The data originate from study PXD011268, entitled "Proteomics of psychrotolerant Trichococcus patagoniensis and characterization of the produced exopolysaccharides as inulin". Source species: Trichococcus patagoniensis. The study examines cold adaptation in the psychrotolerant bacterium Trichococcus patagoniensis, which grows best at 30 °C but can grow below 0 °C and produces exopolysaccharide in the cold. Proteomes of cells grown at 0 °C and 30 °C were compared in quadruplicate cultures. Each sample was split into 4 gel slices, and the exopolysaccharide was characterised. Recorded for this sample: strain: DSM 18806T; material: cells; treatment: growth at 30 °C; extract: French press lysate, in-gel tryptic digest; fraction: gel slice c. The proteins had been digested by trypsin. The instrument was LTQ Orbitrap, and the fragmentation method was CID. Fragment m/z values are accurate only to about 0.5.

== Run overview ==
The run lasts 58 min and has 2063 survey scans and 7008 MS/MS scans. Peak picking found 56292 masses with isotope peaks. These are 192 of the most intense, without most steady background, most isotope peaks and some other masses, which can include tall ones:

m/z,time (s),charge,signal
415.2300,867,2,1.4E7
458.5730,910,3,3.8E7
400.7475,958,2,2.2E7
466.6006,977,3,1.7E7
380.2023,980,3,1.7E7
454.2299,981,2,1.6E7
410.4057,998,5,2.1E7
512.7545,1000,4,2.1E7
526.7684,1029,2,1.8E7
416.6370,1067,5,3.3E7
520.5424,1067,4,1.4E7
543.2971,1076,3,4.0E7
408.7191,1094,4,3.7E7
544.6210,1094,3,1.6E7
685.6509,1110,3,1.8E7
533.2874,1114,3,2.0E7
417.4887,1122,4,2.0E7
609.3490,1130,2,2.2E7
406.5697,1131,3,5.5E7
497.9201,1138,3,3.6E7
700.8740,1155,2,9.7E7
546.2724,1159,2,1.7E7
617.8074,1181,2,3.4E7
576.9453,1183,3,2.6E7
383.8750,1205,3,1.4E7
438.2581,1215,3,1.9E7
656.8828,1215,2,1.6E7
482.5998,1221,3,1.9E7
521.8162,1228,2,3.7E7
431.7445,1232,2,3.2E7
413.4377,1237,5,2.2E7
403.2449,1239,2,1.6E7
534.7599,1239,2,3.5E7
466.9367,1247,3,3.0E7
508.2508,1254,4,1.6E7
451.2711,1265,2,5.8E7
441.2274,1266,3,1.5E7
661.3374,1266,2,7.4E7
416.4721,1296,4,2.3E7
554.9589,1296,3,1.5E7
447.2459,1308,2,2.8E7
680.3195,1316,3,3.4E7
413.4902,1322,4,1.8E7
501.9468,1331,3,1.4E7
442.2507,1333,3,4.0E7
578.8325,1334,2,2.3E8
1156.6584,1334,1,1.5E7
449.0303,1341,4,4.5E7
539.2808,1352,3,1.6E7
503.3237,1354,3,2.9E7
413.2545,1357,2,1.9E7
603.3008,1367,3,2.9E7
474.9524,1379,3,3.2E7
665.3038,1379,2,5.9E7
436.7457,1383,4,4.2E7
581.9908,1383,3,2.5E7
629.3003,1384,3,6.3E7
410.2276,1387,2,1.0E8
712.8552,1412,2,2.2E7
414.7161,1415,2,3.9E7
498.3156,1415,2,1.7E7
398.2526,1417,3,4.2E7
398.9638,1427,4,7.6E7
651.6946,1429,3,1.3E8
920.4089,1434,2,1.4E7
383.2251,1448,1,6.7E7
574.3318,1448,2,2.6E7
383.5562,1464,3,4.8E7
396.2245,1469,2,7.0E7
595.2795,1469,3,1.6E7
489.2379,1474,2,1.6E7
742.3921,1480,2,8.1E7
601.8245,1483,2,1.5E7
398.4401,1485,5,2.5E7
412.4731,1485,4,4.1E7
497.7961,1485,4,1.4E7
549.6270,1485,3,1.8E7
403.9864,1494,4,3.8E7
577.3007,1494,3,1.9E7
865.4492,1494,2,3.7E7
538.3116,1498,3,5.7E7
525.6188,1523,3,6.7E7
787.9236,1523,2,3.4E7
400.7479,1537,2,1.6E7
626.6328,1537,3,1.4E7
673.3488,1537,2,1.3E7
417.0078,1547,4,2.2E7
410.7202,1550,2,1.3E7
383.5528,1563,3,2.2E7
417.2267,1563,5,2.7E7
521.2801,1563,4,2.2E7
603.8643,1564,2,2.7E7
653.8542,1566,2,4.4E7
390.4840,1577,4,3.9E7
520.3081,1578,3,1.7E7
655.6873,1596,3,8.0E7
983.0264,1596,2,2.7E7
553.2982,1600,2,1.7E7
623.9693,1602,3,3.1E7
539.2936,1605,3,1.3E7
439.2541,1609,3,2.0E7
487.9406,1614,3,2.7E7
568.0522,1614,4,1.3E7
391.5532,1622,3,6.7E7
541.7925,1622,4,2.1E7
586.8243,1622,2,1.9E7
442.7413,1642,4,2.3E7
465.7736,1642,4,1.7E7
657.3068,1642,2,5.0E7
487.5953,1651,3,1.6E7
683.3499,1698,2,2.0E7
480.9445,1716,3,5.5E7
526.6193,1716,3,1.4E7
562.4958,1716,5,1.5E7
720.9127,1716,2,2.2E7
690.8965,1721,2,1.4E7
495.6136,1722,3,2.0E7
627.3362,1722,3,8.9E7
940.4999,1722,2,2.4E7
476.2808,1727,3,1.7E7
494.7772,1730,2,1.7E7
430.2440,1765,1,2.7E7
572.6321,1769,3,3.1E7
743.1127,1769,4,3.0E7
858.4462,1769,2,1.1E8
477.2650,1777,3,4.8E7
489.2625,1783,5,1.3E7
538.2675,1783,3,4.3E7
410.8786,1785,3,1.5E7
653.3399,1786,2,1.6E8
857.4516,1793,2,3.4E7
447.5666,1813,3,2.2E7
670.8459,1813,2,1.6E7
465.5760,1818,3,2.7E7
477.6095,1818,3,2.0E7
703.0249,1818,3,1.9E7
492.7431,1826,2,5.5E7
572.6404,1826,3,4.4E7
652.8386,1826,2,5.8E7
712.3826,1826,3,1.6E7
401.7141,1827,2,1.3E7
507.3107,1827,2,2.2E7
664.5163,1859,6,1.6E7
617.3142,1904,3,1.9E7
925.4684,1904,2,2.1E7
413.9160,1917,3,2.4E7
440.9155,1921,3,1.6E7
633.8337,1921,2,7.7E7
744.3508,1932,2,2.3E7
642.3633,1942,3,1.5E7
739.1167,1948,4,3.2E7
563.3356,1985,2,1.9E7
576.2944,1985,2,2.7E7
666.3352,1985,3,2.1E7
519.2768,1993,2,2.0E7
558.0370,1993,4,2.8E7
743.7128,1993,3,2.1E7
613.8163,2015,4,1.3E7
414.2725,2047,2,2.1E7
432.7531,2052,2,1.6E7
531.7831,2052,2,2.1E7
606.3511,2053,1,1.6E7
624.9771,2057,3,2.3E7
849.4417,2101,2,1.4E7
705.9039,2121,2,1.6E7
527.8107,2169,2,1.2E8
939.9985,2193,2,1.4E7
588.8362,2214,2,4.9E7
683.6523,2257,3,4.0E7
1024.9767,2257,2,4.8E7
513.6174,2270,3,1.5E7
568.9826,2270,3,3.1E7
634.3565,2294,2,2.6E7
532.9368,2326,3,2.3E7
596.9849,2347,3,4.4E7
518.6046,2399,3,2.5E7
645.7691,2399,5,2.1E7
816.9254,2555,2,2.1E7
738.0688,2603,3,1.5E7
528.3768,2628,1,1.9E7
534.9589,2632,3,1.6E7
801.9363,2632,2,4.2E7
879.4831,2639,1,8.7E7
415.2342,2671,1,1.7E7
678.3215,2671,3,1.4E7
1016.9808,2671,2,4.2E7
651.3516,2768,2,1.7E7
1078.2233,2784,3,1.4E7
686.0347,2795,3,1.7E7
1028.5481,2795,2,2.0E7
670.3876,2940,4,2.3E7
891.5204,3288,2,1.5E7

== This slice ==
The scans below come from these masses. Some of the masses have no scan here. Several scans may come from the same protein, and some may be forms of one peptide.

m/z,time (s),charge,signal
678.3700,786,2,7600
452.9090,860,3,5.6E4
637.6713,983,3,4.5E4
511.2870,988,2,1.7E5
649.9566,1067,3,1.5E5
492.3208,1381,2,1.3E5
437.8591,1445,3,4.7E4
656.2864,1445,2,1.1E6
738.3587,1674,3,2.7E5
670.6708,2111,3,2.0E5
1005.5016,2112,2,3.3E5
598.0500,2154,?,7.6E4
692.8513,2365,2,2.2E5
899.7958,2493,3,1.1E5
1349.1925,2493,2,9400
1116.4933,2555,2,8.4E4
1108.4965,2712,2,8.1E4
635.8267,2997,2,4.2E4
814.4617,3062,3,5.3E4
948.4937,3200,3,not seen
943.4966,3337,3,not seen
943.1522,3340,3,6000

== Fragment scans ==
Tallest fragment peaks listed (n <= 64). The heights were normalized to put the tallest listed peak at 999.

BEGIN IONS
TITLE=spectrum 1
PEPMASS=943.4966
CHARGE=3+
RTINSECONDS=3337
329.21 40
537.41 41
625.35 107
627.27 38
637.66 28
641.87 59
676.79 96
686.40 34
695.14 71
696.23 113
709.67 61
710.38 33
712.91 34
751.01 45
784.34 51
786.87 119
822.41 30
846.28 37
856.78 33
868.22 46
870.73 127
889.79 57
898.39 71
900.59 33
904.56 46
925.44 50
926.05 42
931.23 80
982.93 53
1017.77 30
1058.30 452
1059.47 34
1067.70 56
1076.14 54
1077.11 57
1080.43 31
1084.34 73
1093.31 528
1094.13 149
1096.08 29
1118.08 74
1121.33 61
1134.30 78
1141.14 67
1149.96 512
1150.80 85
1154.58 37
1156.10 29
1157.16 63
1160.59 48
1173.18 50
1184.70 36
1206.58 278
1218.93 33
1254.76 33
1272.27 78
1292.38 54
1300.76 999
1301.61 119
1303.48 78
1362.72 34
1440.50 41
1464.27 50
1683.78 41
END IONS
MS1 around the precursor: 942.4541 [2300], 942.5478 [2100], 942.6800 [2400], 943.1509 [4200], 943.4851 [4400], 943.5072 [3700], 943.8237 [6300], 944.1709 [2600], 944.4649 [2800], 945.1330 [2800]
Match: NIGMILADNELAANLEKIDLDAVESR with an M+1 precursor - 0.98
From: Glycosyl transferase family 2 (C8U37_102137, A0A2T5IQD4)
What each peak is:
mz,ion
625.35,b(6)-NH3+
696.23,b(7)-NH3+
786.87,y(14)++
822.41,y(15)++
904.56,y(8)+
925.44,b(9)-NH3+
1058.30,y(19)++
1093.31,y(20)++
1134.30,b(21)++
1149.96,y(21)++
1184.70,b(11)+
1206.58,y(22)++
1272.27,y(23)++
1300.76,y(24)++

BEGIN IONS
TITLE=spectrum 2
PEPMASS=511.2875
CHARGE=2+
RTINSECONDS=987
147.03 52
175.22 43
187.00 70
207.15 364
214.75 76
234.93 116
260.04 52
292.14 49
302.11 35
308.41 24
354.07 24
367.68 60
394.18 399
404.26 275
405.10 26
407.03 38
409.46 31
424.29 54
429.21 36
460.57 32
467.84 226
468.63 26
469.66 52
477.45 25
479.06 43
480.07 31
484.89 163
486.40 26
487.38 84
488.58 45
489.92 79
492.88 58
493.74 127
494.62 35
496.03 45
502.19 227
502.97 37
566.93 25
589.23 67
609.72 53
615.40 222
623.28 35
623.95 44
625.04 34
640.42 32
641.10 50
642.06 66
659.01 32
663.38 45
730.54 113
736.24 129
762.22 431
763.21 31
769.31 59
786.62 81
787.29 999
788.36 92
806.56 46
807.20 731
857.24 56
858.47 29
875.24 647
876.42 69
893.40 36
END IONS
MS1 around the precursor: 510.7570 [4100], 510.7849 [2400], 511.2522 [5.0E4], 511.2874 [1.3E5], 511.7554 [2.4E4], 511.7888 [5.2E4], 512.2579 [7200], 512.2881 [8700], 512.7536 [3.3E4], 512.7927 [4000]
Match: SFGDKQVLK - 0.99
From: Amino acid ABC transporter ATP-binding protein (PAAT family) (C8U37_11458, A0A2T5IHL4)
What each peak is:
mz,ion
147.03,y(1)+
207.15,a(2)+
234.93,b(2)+
260.04,y(2)+
292.14,b(3)+
394.18,y(7)++
407.03,b(4)+
467.84,y(8)++
487.38,y(4)+
502.19,precursor-H2O++
615.40,y(5)+
730.54,y(6)+
762.22,b(7)+
763.21,b(7)+ M+1
769.31,y(7)-H2O+
787.29,y(7)+
788.36,y(7)+ M+1
857.24,b(8)-H2O+
875.24,b(8)+
876.42,b(8)+ M+1

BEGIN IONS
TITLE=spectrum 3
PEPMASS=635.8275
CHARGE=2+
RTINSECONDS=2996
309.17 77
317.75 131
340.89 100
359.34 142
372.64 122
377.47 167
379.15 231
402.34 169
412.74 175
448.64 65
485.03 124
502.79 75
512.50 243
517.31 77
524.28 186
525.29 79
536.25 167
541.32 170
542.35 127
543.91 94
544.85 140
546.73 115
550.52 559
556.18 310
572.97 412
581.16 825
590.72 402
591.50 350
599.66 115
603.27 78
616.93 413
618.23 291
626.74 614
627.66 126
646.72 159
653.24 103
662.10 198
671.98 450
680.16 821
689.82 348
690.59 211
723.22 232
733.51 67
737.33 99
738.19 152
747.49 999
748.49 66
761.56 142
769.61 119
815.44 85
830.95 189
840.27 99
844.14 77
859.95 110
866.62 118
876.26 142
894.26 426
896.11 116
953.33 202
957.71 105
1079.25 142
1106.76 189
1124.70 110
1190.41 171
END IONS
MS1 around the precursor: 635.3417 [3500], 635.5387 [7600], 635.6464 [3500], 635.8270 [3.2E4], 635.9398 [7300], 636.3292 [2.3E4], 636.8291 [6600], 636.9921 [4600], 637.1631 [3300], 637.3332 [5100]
Match: GIFSWVGFETK - 0.99
From: Glycosyltransferase involved in cell wall biosynthesis (C8U37_102154, A0A2T5IQE8)
What each peak is:
mz,ion
340.89,y(6)++
524.28,y(4)+
525.29,y(4)+ M+1
550.52,y(9)++
581.16,y(5)+
626.74,precursor-H2O++
680.16,y(6)+
747.49,b(7)+
748.49,b(7)+ M+1
876.26,b(8)-H2O+
894.26,b(8)+
953.33,y(8)+

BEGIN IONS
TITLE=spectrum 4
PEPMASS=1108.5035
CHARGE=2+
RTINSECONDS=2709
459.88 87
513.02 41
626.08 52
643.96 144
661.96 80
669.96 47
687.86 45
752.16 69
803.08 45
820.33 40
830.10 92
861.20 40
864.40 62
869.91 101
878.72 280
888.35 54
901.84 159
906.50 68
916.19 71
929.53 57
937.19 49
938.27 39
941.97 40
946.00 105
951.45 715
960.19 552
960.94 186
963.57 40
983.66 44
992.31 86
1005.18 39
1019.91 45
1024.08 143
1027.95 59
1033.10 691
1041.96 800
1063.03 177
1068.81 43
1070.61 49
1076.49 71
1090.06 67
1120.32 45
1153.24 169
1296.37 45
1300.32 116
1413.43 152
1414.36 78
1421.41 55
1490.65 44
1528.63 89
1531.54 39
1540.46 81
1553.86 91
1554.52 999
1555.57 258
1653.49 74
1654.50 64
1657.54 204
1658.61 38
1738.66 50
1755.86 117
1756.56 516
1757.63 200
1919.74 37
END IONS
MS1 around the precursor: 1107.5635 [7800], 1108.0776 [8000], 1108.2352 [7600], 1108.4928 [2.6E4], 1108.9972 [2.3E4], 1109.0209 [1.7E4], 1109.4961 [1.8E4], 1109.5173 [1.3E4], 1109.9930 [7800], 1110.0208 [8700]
Match: SDAGMTVPSHGLFLDEVYYD - 0.99
From: tRNA pseudouridine synthase A (truA, A0A2T5IM93)
What each peak is:
mz,ion
459.88,y(3)+
643.96,b(7)-H2O+
661.96,b(7)+
669.96,y(5)-H2O+
803.08,y(6)+
869.91,b(17)-H2O++
878.72,b(17)++
916.19,y(7)+
951.45,b(18)-H2O++
960.19,b(18)++
1041.96,b(19)++
1153.24,b(12)+
1300.32,b(13)+
1413.43,b(14)+
1414.36,b(14)+ M+1
1528.63,b(15)+
1554.52,y(13)+
1555.57,y(13)+ M+1
1653.49,y(14)+
1654.50,y(14)+ M+1
1657.54,b(16)+
1658.61,b(16)+ M+1
1738.66,b(17)-H2O+
1756.56,b(17)+
1757.63,b(17)+ M+1
1919.74,b(18)+

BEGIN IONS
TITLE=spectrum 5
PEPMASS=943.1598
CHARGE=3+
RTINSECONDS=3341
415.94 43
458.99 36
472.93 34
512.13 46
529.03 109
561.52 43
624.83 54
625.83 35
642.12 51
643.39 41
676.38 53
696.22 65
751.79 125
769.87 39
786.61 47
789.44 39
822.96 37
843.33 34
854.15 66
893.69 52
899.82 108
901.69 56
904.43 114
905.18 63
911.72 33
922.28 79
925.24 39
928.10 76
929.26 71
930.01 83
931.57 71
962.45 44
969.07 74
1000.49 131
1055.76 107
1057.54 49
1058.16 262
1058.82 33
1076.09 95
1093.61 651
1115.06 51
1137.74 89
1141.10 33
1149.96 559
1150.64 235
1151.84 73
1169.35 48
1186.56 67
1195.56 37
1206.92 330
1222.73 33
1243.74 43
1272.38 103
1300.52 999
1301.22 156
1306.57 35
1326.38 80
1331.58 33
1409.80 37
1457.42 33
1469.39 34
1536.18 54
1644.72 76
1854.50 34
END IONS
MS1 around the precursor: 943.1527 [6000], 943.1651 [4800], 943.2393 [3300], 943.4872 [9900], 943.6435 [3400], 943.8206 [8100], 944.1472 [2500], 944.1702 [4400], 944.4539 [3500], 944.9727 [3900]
Match: NIGMILADNELAANLEKIDLDAVESR - 0.99
From: Glycosyl transferase family 2 (C8U37_102137, A0A2T5IQD4)
What each peak is:
mz,ion
415.94,b(4)+
512.13,b(5)-NH3+
529.03,b(5)+
642.12,b(6)+
696.22,b(7)-NH3+
751.79,y(13)++
904.43,y(8)+
925.24,b(9)-NH3+
962.45,b(18)++
1000.49,y(18)++
1058.16,y(19)++
1076.09,b(20)++
1093.61,y(20)++
1149.96,y(21)++
1169.35,b(22)++
1206.92,y(22)++
1272.38,y(23)++
1300.52,y(24)++
1326.38,b(13)+

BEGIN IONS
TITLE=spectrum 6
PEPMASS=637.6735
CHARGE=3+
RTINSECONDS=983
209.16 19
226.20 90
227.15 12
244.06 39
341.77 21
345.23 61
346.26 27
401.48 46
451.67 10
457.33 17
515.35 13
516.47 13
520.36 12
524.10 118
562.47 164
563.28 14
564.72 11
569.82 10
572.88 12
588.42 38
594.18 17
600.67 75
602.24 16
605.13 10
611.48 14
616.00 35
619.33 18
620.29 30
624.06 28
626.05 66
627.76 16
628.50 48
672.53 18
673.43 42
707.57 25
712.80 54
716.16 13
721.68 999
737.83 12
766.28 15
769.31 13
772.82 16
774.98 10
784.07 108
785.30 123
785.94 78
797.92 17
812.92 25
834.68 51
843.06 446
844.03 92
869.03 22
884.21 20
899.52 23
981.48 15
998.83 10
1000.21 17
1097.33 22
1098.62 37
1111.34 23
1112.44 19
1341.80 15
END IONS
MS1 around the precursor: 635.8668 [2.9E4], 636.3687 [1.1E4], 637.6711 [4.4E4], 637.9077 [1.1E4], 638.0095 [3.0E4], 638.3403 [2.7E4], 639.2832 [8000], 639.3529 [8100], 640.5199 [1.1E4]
Match: LIDKPNGGVSEARNDGLR - 0.99
From: Glycosyl transferase family 2 (C8U37_102137, A0A2T5IQD4)
What each peak is:
mz,ion
345.23,y(3)+
401.48,y(7)++
524.10,y(15)+++
562.47,y(16)+++
616.00,y(12)++
721.68,y(14)++
784.07,b(15)++
785.30,y(15)++
843.06,y(16)++
869.03,b(17)++
899.52,y(17)++
1098.62,y(10)-H2O+

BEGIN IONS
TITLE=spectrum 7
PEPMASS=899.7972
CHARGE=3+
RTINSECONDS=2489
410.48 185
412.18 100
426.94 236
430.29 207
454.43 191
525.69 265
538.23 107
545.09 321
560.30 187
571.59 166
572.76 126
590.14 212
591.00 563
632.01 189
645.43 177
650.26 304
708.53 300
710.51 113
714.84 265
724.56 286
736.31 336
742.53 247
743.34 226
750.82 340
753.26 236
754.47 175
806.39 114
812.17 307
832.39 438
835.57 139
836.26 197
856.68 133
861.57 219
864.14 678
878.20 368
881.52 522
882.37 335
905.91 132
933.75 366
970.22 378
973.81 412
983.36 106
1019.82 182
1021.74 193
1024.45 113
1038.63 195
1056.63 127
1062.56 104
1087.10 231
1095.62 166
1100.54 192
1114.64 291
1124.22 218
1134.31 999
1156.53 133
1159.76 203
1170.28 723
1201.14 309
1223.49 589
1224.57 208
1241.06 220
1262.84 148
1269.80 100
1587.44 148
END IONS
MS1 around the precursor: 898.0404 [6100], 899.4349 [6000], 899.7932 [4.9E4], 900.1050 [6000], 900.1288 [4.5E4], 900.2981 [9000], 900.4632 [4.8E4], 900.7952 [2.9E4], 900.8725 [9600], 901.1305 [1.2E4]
Match: TADAAGYTGVILGEGSVDLYNDKVLR - 0.90
From: TrmH family RNA methyltransferase (C8U37_109137, A0A2T5IKM4)
What each peak is:
mz,ion
412.18,b(5)-H2O+
430.29,b(5)+
454.43,y(7)++ or b(10)++
560.30,y(15)+++
650.26,b(7)+
973.81,y(18)++
1024.45,y(19)++
1134.31,y(21)++
1156.53,b(23)++
1170.28,y(22)++

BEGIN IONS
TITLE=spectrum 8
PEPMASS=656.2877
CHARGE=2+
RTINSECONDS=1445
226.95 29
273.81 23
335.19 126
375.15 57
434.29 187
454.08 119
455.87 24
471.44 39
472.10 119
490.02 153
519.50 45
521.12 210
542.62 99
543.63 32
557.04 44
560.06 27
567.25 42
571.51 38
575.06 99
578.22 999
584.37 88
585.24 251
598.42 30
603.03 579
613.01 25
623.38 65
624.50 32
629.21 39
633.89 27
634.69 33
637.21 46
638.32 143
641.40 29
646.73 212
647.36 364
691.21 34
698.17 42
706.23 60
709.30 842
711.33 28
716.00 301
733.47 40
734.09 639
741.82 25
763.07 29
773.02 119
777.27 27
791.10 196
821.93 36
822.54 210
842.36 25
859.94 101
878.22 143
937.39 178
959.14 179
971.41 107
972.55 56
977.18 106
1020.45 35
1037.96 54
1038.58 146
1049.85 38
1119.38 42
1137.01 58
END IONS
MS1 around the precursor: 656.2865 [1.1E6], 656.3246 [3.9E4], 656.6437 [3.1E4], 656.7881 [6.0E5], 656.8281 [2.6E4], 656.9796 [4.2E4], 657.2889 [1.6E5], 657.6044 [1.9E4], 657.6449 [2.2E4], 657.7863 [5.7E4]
Match: SGETDIMGSVC[Carbamidomethyl]R - 0.99
From: Glycosyl transferase family 2 (C8U37_102137, A0A2T5IQD4)
What each peak is:
mz,ion
335.19,y(2)+
375.15,b(4)+
434.29,y(3)+
472.10,b(5)-H2O+
490.02,b(5)+
521.12,y(4)+
578.22,y(5)+
584.37,y(10)++
585.24,b(6)-H2O+
603.03,b(6)+
647.36,precursor-H2O++
691.21,y(6)-H2O+
706.23,a(7)+
709.30,y(6)+
734.09,b(7)+
791.10,b(8)+
822.54,y(7)+
878.22,b(9)+
937.39,y(8)+
977.18,b(10)+
1020.45,y(9)-H2O+
1038.58,y(9)+
1119.38,b(11)-H2O+

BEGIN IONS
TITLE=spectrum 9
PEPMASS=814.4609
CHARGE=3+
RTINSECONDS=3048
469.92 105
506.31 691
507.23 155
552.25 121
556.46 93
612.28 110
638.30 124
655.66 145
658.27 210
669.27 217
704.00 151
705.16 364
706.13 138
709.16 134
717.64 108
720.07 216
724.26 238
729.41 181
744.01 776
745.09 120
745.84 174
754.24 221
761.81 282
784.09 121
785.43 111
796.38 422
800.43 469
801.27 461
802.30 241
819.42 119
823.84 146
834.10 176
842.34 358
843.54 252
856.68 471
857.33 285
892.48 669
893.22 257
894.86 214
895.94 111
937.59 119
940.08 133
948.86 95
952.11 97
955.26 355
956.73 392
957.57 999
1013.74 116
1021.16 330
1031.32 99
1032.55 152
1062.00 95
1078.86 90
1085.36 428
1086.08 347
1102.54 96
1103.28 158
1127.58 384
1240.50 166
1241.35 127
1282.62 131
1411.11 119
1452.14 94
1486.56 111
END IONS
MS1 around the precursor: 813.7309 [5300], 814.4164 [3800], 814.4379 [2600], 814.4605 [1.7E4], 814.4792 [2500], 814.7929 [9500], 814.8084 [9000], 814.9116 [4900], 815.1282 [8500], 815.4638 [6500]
Match: GTIEKEAILGDIVANVIAKPSFR - 0.99
From: Glycosyl transferase family 2 (C8U37_102137, A0A2T5IQD4)
What each peak is:
mz,ion
506.31,y(4)+
507.23,y(4)+ M+1
658.27,b(6)+
705.16,y(6)+
724.26,y(20)+++
729.41,b(7)+
744.01,y(14)++
761.81,y(21)+++
800.43,y(15)++
842.34,b(8)+
856.68,y(16)++
892.48,y(17)++
955.26,b(9)+
956.73,y(18)++
1021.16,y(19)++
1031.32,y(9)+
1085.36,y(20)++
1102.54,y(10)+
1127.58,b(11)+
1240.50,b(12)+
1241.35,b(12)+ M+1
1486.56,y(14)+

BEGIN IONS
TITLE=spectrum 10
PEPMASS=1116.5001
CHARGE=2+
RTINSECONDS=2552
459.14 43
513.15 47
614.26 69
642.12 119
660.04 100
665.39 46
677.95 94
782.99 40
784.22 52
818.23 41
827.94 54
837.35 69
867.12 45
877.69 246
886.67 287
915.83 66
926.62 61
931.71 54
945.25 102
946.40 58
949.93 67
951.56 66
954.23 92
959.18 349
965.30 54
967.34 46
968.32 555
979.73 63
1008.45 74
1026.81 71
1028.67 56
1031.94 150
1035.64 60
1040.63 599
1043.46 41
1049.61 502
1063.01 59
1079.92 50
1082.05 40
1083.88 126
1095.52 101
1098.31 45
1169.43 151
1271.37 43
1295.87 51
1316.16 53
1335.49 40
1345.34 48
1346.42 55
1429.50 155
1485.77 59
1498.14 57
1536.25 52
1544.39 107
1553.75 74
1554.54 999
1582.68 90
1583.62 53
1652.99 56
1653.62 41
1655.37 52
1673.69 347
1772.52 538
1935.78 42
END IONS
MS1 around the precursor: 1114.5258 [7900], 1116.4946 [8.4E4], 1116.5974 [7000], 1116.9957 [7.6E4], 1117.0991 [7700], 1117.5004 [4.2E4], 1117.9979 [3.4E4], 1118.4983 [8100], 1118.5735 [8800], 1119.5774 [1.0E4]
Against scan 4, this peptide measures about 15.99 Da heavier. The peaks in common include scan 4's y(13)+ and y(14)+. Moved by the same mass: that scan's b(7)+ to 677.95, b(12)+ to 1169.43, b(14)+ to 1429.50, b(15)+ to 1544.39, b(16)+ to 1673.69.
Match: SDAGM[Oxidation]TVPSHGLFLDEVYYD - 0.99
From: tRNA pseudouridine synthase A (truA, A0A2T5IM93)
What each peak is:
mz,ion
660.04,b(7)-H2O+
677.95,b(7)+
877.69,y(15)++ or b(17)-H2O++
886.67,b(17)++
951.56,y(16)++
968.32,b(18)++
979.73,y(17)++
1169.43,b(12)+
1429.50,b(14)+
1544.39,b(15)+
1554.54,y(13)+
1653.62,y(14)+
1673.69,b(16)+
1772.52,b(17)+
1935.78,b(18)+

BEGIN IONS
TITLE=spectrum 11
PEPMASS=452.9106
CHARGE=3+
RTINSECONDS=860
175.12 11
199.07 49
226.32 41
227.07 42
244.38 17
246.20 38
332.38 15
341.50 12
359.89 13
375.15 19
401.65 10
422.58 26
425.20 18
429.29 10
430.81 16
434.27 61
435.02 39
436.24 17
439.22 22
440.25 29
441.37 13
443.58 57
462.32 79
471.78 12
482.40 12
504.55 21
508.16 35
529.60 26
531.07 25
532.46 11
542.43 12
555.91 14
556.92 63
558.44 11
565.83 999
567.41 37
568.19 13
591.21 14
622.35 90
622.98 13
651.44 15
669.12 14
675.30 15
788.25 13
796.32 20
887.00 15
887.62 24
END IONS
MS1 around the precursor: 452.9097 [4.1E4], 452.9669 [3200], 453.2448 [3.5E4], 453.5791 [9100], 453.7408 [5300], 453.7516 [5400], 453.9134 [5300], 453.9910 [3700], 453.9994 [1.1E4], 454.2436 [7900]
Compared with scan 6, this peptide measures about 554.29 Da lighter. Moved by the same mass, divided by the ion's charge: scan 6's y(15)++ to 508.16 (y(10)++ here), y(16)++ to 565.83 (y(11)++ here), y(17)++ to 622.35 (y(12)++ here).
Match: LIDKPN[Deamidated]GGVSEAR - 0.90
From: Glycosyl transferase family 2 (C8U37_102137, A0A2T5IQD4)
What each peak is:
mz,ion
227.07,b(2)+
246.20,y(2)+
462.32,y(4)+
508.16,y(10)++
565.83,y(11)++
567.41,b(5)+
622.35,y(12)++
796.32,b(8)+
887.62,y(9)+

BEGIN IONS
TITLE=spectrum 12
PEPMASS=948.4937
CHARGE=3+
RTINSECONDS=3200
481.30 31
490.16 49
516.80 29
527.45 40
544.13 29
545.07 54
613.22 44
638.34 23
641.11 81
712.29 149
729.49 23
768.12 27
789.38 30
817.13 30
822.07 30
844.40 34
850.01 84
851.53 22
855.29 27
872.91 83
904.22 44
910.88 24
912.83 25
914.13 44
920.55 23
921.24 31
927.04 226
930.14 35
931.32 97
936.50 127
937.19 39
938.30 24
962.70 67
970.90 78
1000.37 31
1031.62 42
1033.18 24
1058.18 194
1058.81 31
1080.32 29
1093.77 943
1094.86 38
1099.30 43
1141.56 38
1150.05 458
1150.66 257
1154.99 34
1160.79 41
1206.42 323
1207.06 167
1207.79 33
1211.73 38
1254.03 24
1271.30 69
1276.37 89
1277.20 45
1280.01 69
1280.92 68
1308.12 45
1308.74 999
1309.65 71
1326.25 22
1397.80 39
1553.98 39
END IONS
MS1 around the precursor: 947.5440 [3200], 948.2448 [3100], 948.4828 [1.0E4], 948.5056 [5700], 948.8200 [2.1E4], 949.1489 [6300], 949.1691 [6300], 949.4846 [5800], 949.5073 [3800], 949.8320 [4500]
Against scan 5, the neutral mass is about 16.00 Da heavier. Recurring here: that scan's y(8)+, y(19)++, y(20)++ and y(21)++. Moved by the same mass, divided by the ion's charge: that scan's b(5)+ to 545.07, y(23)++ to 1280.01, y(24)++ to 1308.74.
Match: NIGM[Oxidation]ILADNELAANLEKIDLDAVESR - 0.99
From: Glycosyl transferase family 2 (C8U37_102137, A0A2T5IQD4)
What each peak is:
mz,ion
490.16,y(4)+
545.07,b(5)+
641.11,b(6)-NH3+
712.29,b(7)-NH3+
789.38,y(7)+
844.40,b(8)+
850.01,b(16)++
872.91,y(24)+++
904.22,y(8)+
1058.18,y(19)++
1093.77,y(20)++
1150.05,y(21)++
1206.42,y(22)++
1280.01,y(23)++
1308.74,y(24)++

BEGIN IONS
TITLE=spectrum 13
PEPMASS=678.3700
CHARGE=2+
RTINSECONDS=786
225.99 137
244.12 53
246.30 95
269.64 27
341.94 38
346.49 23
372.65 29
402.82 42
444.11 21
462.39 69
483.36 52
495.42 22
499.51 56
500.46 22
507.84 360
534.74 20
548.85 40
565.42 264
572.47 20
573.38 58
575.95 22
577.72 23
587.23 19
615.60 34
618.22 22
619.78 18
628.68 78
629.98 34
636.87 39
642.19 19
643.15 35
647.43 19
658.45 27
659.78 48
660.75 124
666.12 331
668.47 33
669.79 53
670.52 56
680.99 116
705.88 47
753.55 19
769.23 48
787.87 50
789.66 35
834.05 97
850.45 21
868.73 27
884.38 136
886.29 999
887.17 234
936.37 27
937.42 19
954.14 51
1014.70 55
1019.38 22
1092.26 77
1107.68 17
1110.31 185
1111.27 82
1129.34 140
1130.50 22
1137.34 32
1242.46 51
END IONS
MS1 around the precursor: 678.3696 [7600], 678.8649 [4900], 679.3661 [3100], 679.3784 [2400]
Against scan 11, the neutral mass is about 0.98 Da lighter. Shared peaks include scan 11's y(2)+, y(10)++ and y(11)++.
Match: LIDKPNGGVSEAR - 0.99
From: Glycosyl transferase family 2 (C8U37_102137, A0A2T5IQD4)
What each peak is:
mz,ion
246.30,y(2)+
341.94,b(3)+
507.84,y(10)++
565.42,y(11)++
618.22,y(6)+
680.99,b(6)+
886.29,y(9)+
887.17,y(9)+ M+1
1110.31,b(11)+
1111.27,b(11)+ M+1
1129.34,y(11)+
1130.50,y(11)+ M+1
1242.46,y(12)+

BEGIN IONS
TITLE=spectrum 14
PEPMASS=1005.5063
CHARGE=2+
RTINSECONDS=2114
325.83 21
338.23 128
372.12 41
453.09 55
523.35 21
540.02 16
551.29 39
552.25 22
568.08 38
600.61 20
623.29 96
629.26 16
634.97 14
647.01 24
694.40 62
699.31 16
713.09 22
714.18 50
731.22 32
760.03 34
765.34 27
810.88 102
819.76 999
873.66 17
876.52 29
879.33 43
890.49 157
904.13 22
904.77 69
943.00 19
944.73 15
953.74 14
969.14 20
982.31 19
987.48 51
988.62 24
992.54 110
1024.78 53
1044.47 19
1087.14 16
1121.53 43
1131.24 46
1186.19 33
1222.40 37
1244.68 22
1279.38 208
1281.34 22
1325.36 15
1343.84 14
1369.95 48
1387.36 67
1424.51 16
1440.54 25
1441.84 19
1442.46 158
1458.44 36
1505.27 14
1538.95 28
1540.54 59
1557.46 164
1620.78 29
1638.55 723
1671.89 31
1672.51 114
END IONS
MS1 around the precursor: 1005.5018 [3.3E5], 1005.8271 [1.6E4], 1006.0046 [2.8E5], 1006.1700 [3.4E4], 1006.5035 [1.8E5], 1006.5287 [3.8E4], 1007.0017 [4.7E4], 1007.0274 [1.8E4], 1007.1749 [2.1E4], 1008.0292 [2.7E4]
Match: SNGIPVYGTELNAAAVDYR - 0.99
From: TrmH family RNA methyltransferase (C8U37_109137, A0A2T5IKM4)
What each peak is:
mz,ion
338.23,y(2)+
372.12,b(4)+
453.09,y(3)+
551.29,b(6)-NH3+
568.08,b(6)+
623.29,y(5)+
694.40,y(6)+
714.18,b(7)-NH3+
731.22,b(7)+
765.34,y(7)+
810.88,y(15)-H2O++
819.76,y(15)++
876.52,y(16)++
879.33,y(8)+
904.77,y(17)++
992.54,y(9)+
1121.53,y(10)+
1222.40,y(11)+
1279.38,y(12)+
1440.54,b(15)-H2O+
1442.46,y(13)+
1458.44,b(15)+
1540.54,b(16)-NH3+
1557.46,b(16)+
1620.78,y(15)-H2O+
1638.55,y(15)+
1672.51,b(17)+

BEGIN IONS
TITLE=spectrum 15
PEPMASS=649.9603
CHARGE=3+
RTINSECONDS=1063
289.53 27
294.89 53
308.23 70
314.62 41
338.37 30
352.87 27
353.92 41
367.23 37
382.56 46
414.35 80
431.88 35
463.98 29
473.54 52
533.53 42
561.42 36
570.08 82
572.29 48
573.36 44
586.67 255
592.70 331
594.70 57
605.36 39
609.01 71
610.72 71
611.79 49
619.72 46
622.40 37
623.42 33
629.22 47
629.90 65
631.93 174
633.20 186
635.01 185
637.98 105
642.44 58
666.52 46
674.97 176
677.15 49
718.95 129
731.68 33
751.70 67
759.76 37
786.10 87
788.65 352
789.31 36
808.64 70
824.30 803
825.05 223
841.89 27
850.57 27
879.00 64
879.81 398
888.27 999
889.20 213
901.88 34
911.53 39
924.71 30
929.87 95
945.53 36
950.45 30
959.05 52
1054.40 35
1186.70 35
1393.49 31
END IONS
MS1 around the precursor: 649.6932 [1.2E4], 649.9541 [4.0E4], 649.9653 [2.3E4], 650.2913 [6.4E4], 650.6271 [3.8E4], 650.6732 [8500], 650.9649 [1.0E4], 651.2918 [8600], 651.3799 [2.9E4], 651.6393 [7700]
Match: TAQADIC[Carbamidomethyl]M[Oxidation]C[Carbamidomethyl]NYVKETK - 0.99
From: Glycosyl transferase family 2 (C8U37_102137, A0A2T5IQD4)
What each peak is:
mz,ion
592.70,y(14)+++
594.70,y(9)++
674.97,y(10)++
786.10,b(13)++
788.65,y(12)++
824.30,y(13)++
879.81,y(14)-H2O++ or y(14)-NH3++
888.27,y(14)++

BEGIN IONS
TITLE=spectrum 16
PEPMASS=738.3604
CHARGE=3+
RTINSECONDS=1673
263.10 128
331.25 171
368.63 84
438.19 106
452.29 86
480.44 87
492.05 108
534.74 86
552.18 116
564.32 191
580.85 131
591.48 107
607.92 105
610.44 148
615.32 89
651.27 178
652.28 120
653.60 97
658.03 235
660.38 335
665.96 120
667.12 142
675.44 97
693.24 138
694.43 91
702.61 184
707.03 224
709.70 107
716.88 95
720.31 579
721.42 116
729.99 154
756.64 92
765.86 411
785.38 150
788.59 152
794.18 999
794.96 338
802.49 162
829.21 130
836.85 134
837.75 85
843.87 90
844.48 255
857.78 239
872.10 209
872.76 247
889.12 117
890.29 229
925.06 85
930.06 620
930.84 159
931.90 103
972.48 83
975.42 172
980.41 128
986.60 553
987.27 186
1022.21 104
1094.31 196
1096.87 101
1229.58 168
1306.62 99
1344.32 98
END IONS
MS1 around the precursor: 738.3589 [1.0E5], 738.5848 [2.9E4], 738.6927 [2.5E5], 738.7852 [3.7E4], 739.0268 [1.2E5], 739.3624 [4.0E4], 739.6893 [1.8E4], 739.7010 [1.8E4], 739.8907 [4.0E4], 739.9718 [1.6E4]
Match: QIIDGVGGEENIVSAAHC[Carbamidomethyl]STR - 0.99
From: protein-N(pi)-phosphohistidine--sucrose phosphotransferase (C8U37_10265, A0A2T5IQ60)
What each peak is:
mz,ion
452.29,b(4)-H2O+
492.05,y(13)+++
660.38,y(5)+
765.86,y(14)++
785.38,y(7)-NH3+ or y(15)-H2O++
794.18,y(15)++
802.49,y(7)+
843.87,y(16)++
872.76,y(17)++
930.06,y(18)++
986.60,y(19)++

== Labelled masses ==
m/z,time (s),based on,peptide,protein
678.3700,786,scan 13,LIDKPNGGVSEAR,Glycosyl transferase family 2 (A0A2T5IQD4)
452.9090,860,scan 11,LIDKPN[Deamidated]GGVSEAR,Glycosyl transferase family 2 (A0A2T5IQD4)
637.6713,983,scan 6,LIDKPNGGVSEARNDGLR,Glycosyl transferase family 2 (A0A2T5IQD4)
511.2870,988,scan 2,SFGDKQVLK,Amino acid ABC transporter ATP-binding protein (PAAT family) (A0A2T5IHL4)
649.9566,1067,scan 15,TAQADIC[Carbamidomethyl]M[Oxidation]C[Carbamidomethyl]NYVKETK,Glycosyl transferase family 2 (A0A2T5IQD4)
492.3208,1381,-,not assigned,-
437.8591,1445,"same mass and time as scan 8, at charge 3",SGETDIMGSVC[Carbamidomethyl]R,Glycosyl transferase family 2 (A0A2T5IQD4)
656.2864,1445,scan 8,SGETDIMGSVC[Carbamidomethyl]R,Glycosyl transferase family 2 (A0A2T5IQD4)
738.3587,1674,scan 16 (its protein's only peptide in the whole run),QIIDGVGGEENIVSAAHC[Carbamidomethyl]STR,protein-N(pi)-phosphohistidine--sucrose phosphotransferase (A0A2T5IQ60) (rests on one peptide)
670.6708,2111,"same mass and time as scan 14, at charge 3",SNGIPVYGTELNAAAVDYR,TrmH family RNA methyltransferase (A0A2T5IKM4)
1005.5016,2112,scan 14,SNGIPVYGTELNAAAVDYR,TrmH family RNA methyltransferase (A0A2T5IKM4)
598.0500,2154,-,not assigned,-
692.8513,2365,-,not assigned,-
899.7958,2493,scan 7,TADAAGYTGVILGEGSVDLYNDKVLR,TrmH family RNA methyltransferase (A0A2T5IKM4)
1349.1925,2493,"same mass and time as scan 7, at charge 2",TADAAGYTGVILGEGSVDLYNDKVLR,TrmH family RNA methyltransferase (A0A2T5IKM4)
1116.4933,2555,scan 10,SDAGM[Oxidation]TVPSHGLFLDEVYYD,truA
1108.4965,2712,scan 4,SDAGMTVPSHGLFLDEVYYD,truA
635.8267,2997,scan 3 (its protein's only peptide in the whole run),GIFSWVGFETK,Glycosyltransferase involved in cell wall biosynthesis (A0A2T5IQE8) (rests on one peptide)
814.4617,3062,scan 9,GTIEKEAILGDIVANVIAKPSFR,Glycosyl transferase family 2 (A0A2T5IQD4)
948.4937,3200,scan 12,NIGM[Oxidation]ILADNELAANLEKIDLDAVESR,Glycosyl transferase family 2 (A0A2T5IQD4)
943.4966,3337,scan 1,NIGMILADNELAANLEKIDLDAVESR with an M+1 precursor,Glycosyl transferase family 2 (A0A2T5IQD4)
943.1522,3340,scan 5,NIGMILADNELAANLEKIDLDAVESR,Glycosyl transferase family 2 (A0A2T5IQD4)

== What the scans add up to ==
- Scans 1, 5, 6, 8, 9, 11, 12, 13 and 15: 6 peptides of Glycosyl transferase family 2 (C8U37_102137, A0A2T5IQD4). These scans cover residues 62-79, 109-124, 136-170 and 291-316 of its 349 residues.
- Scans 7 and 14: 2 peptides of TrmH family RNA methyltransferase (C8U37_109137, A0A2T5IKM4). These scans cover residues 127-152 and 177-195 of its 252 residues.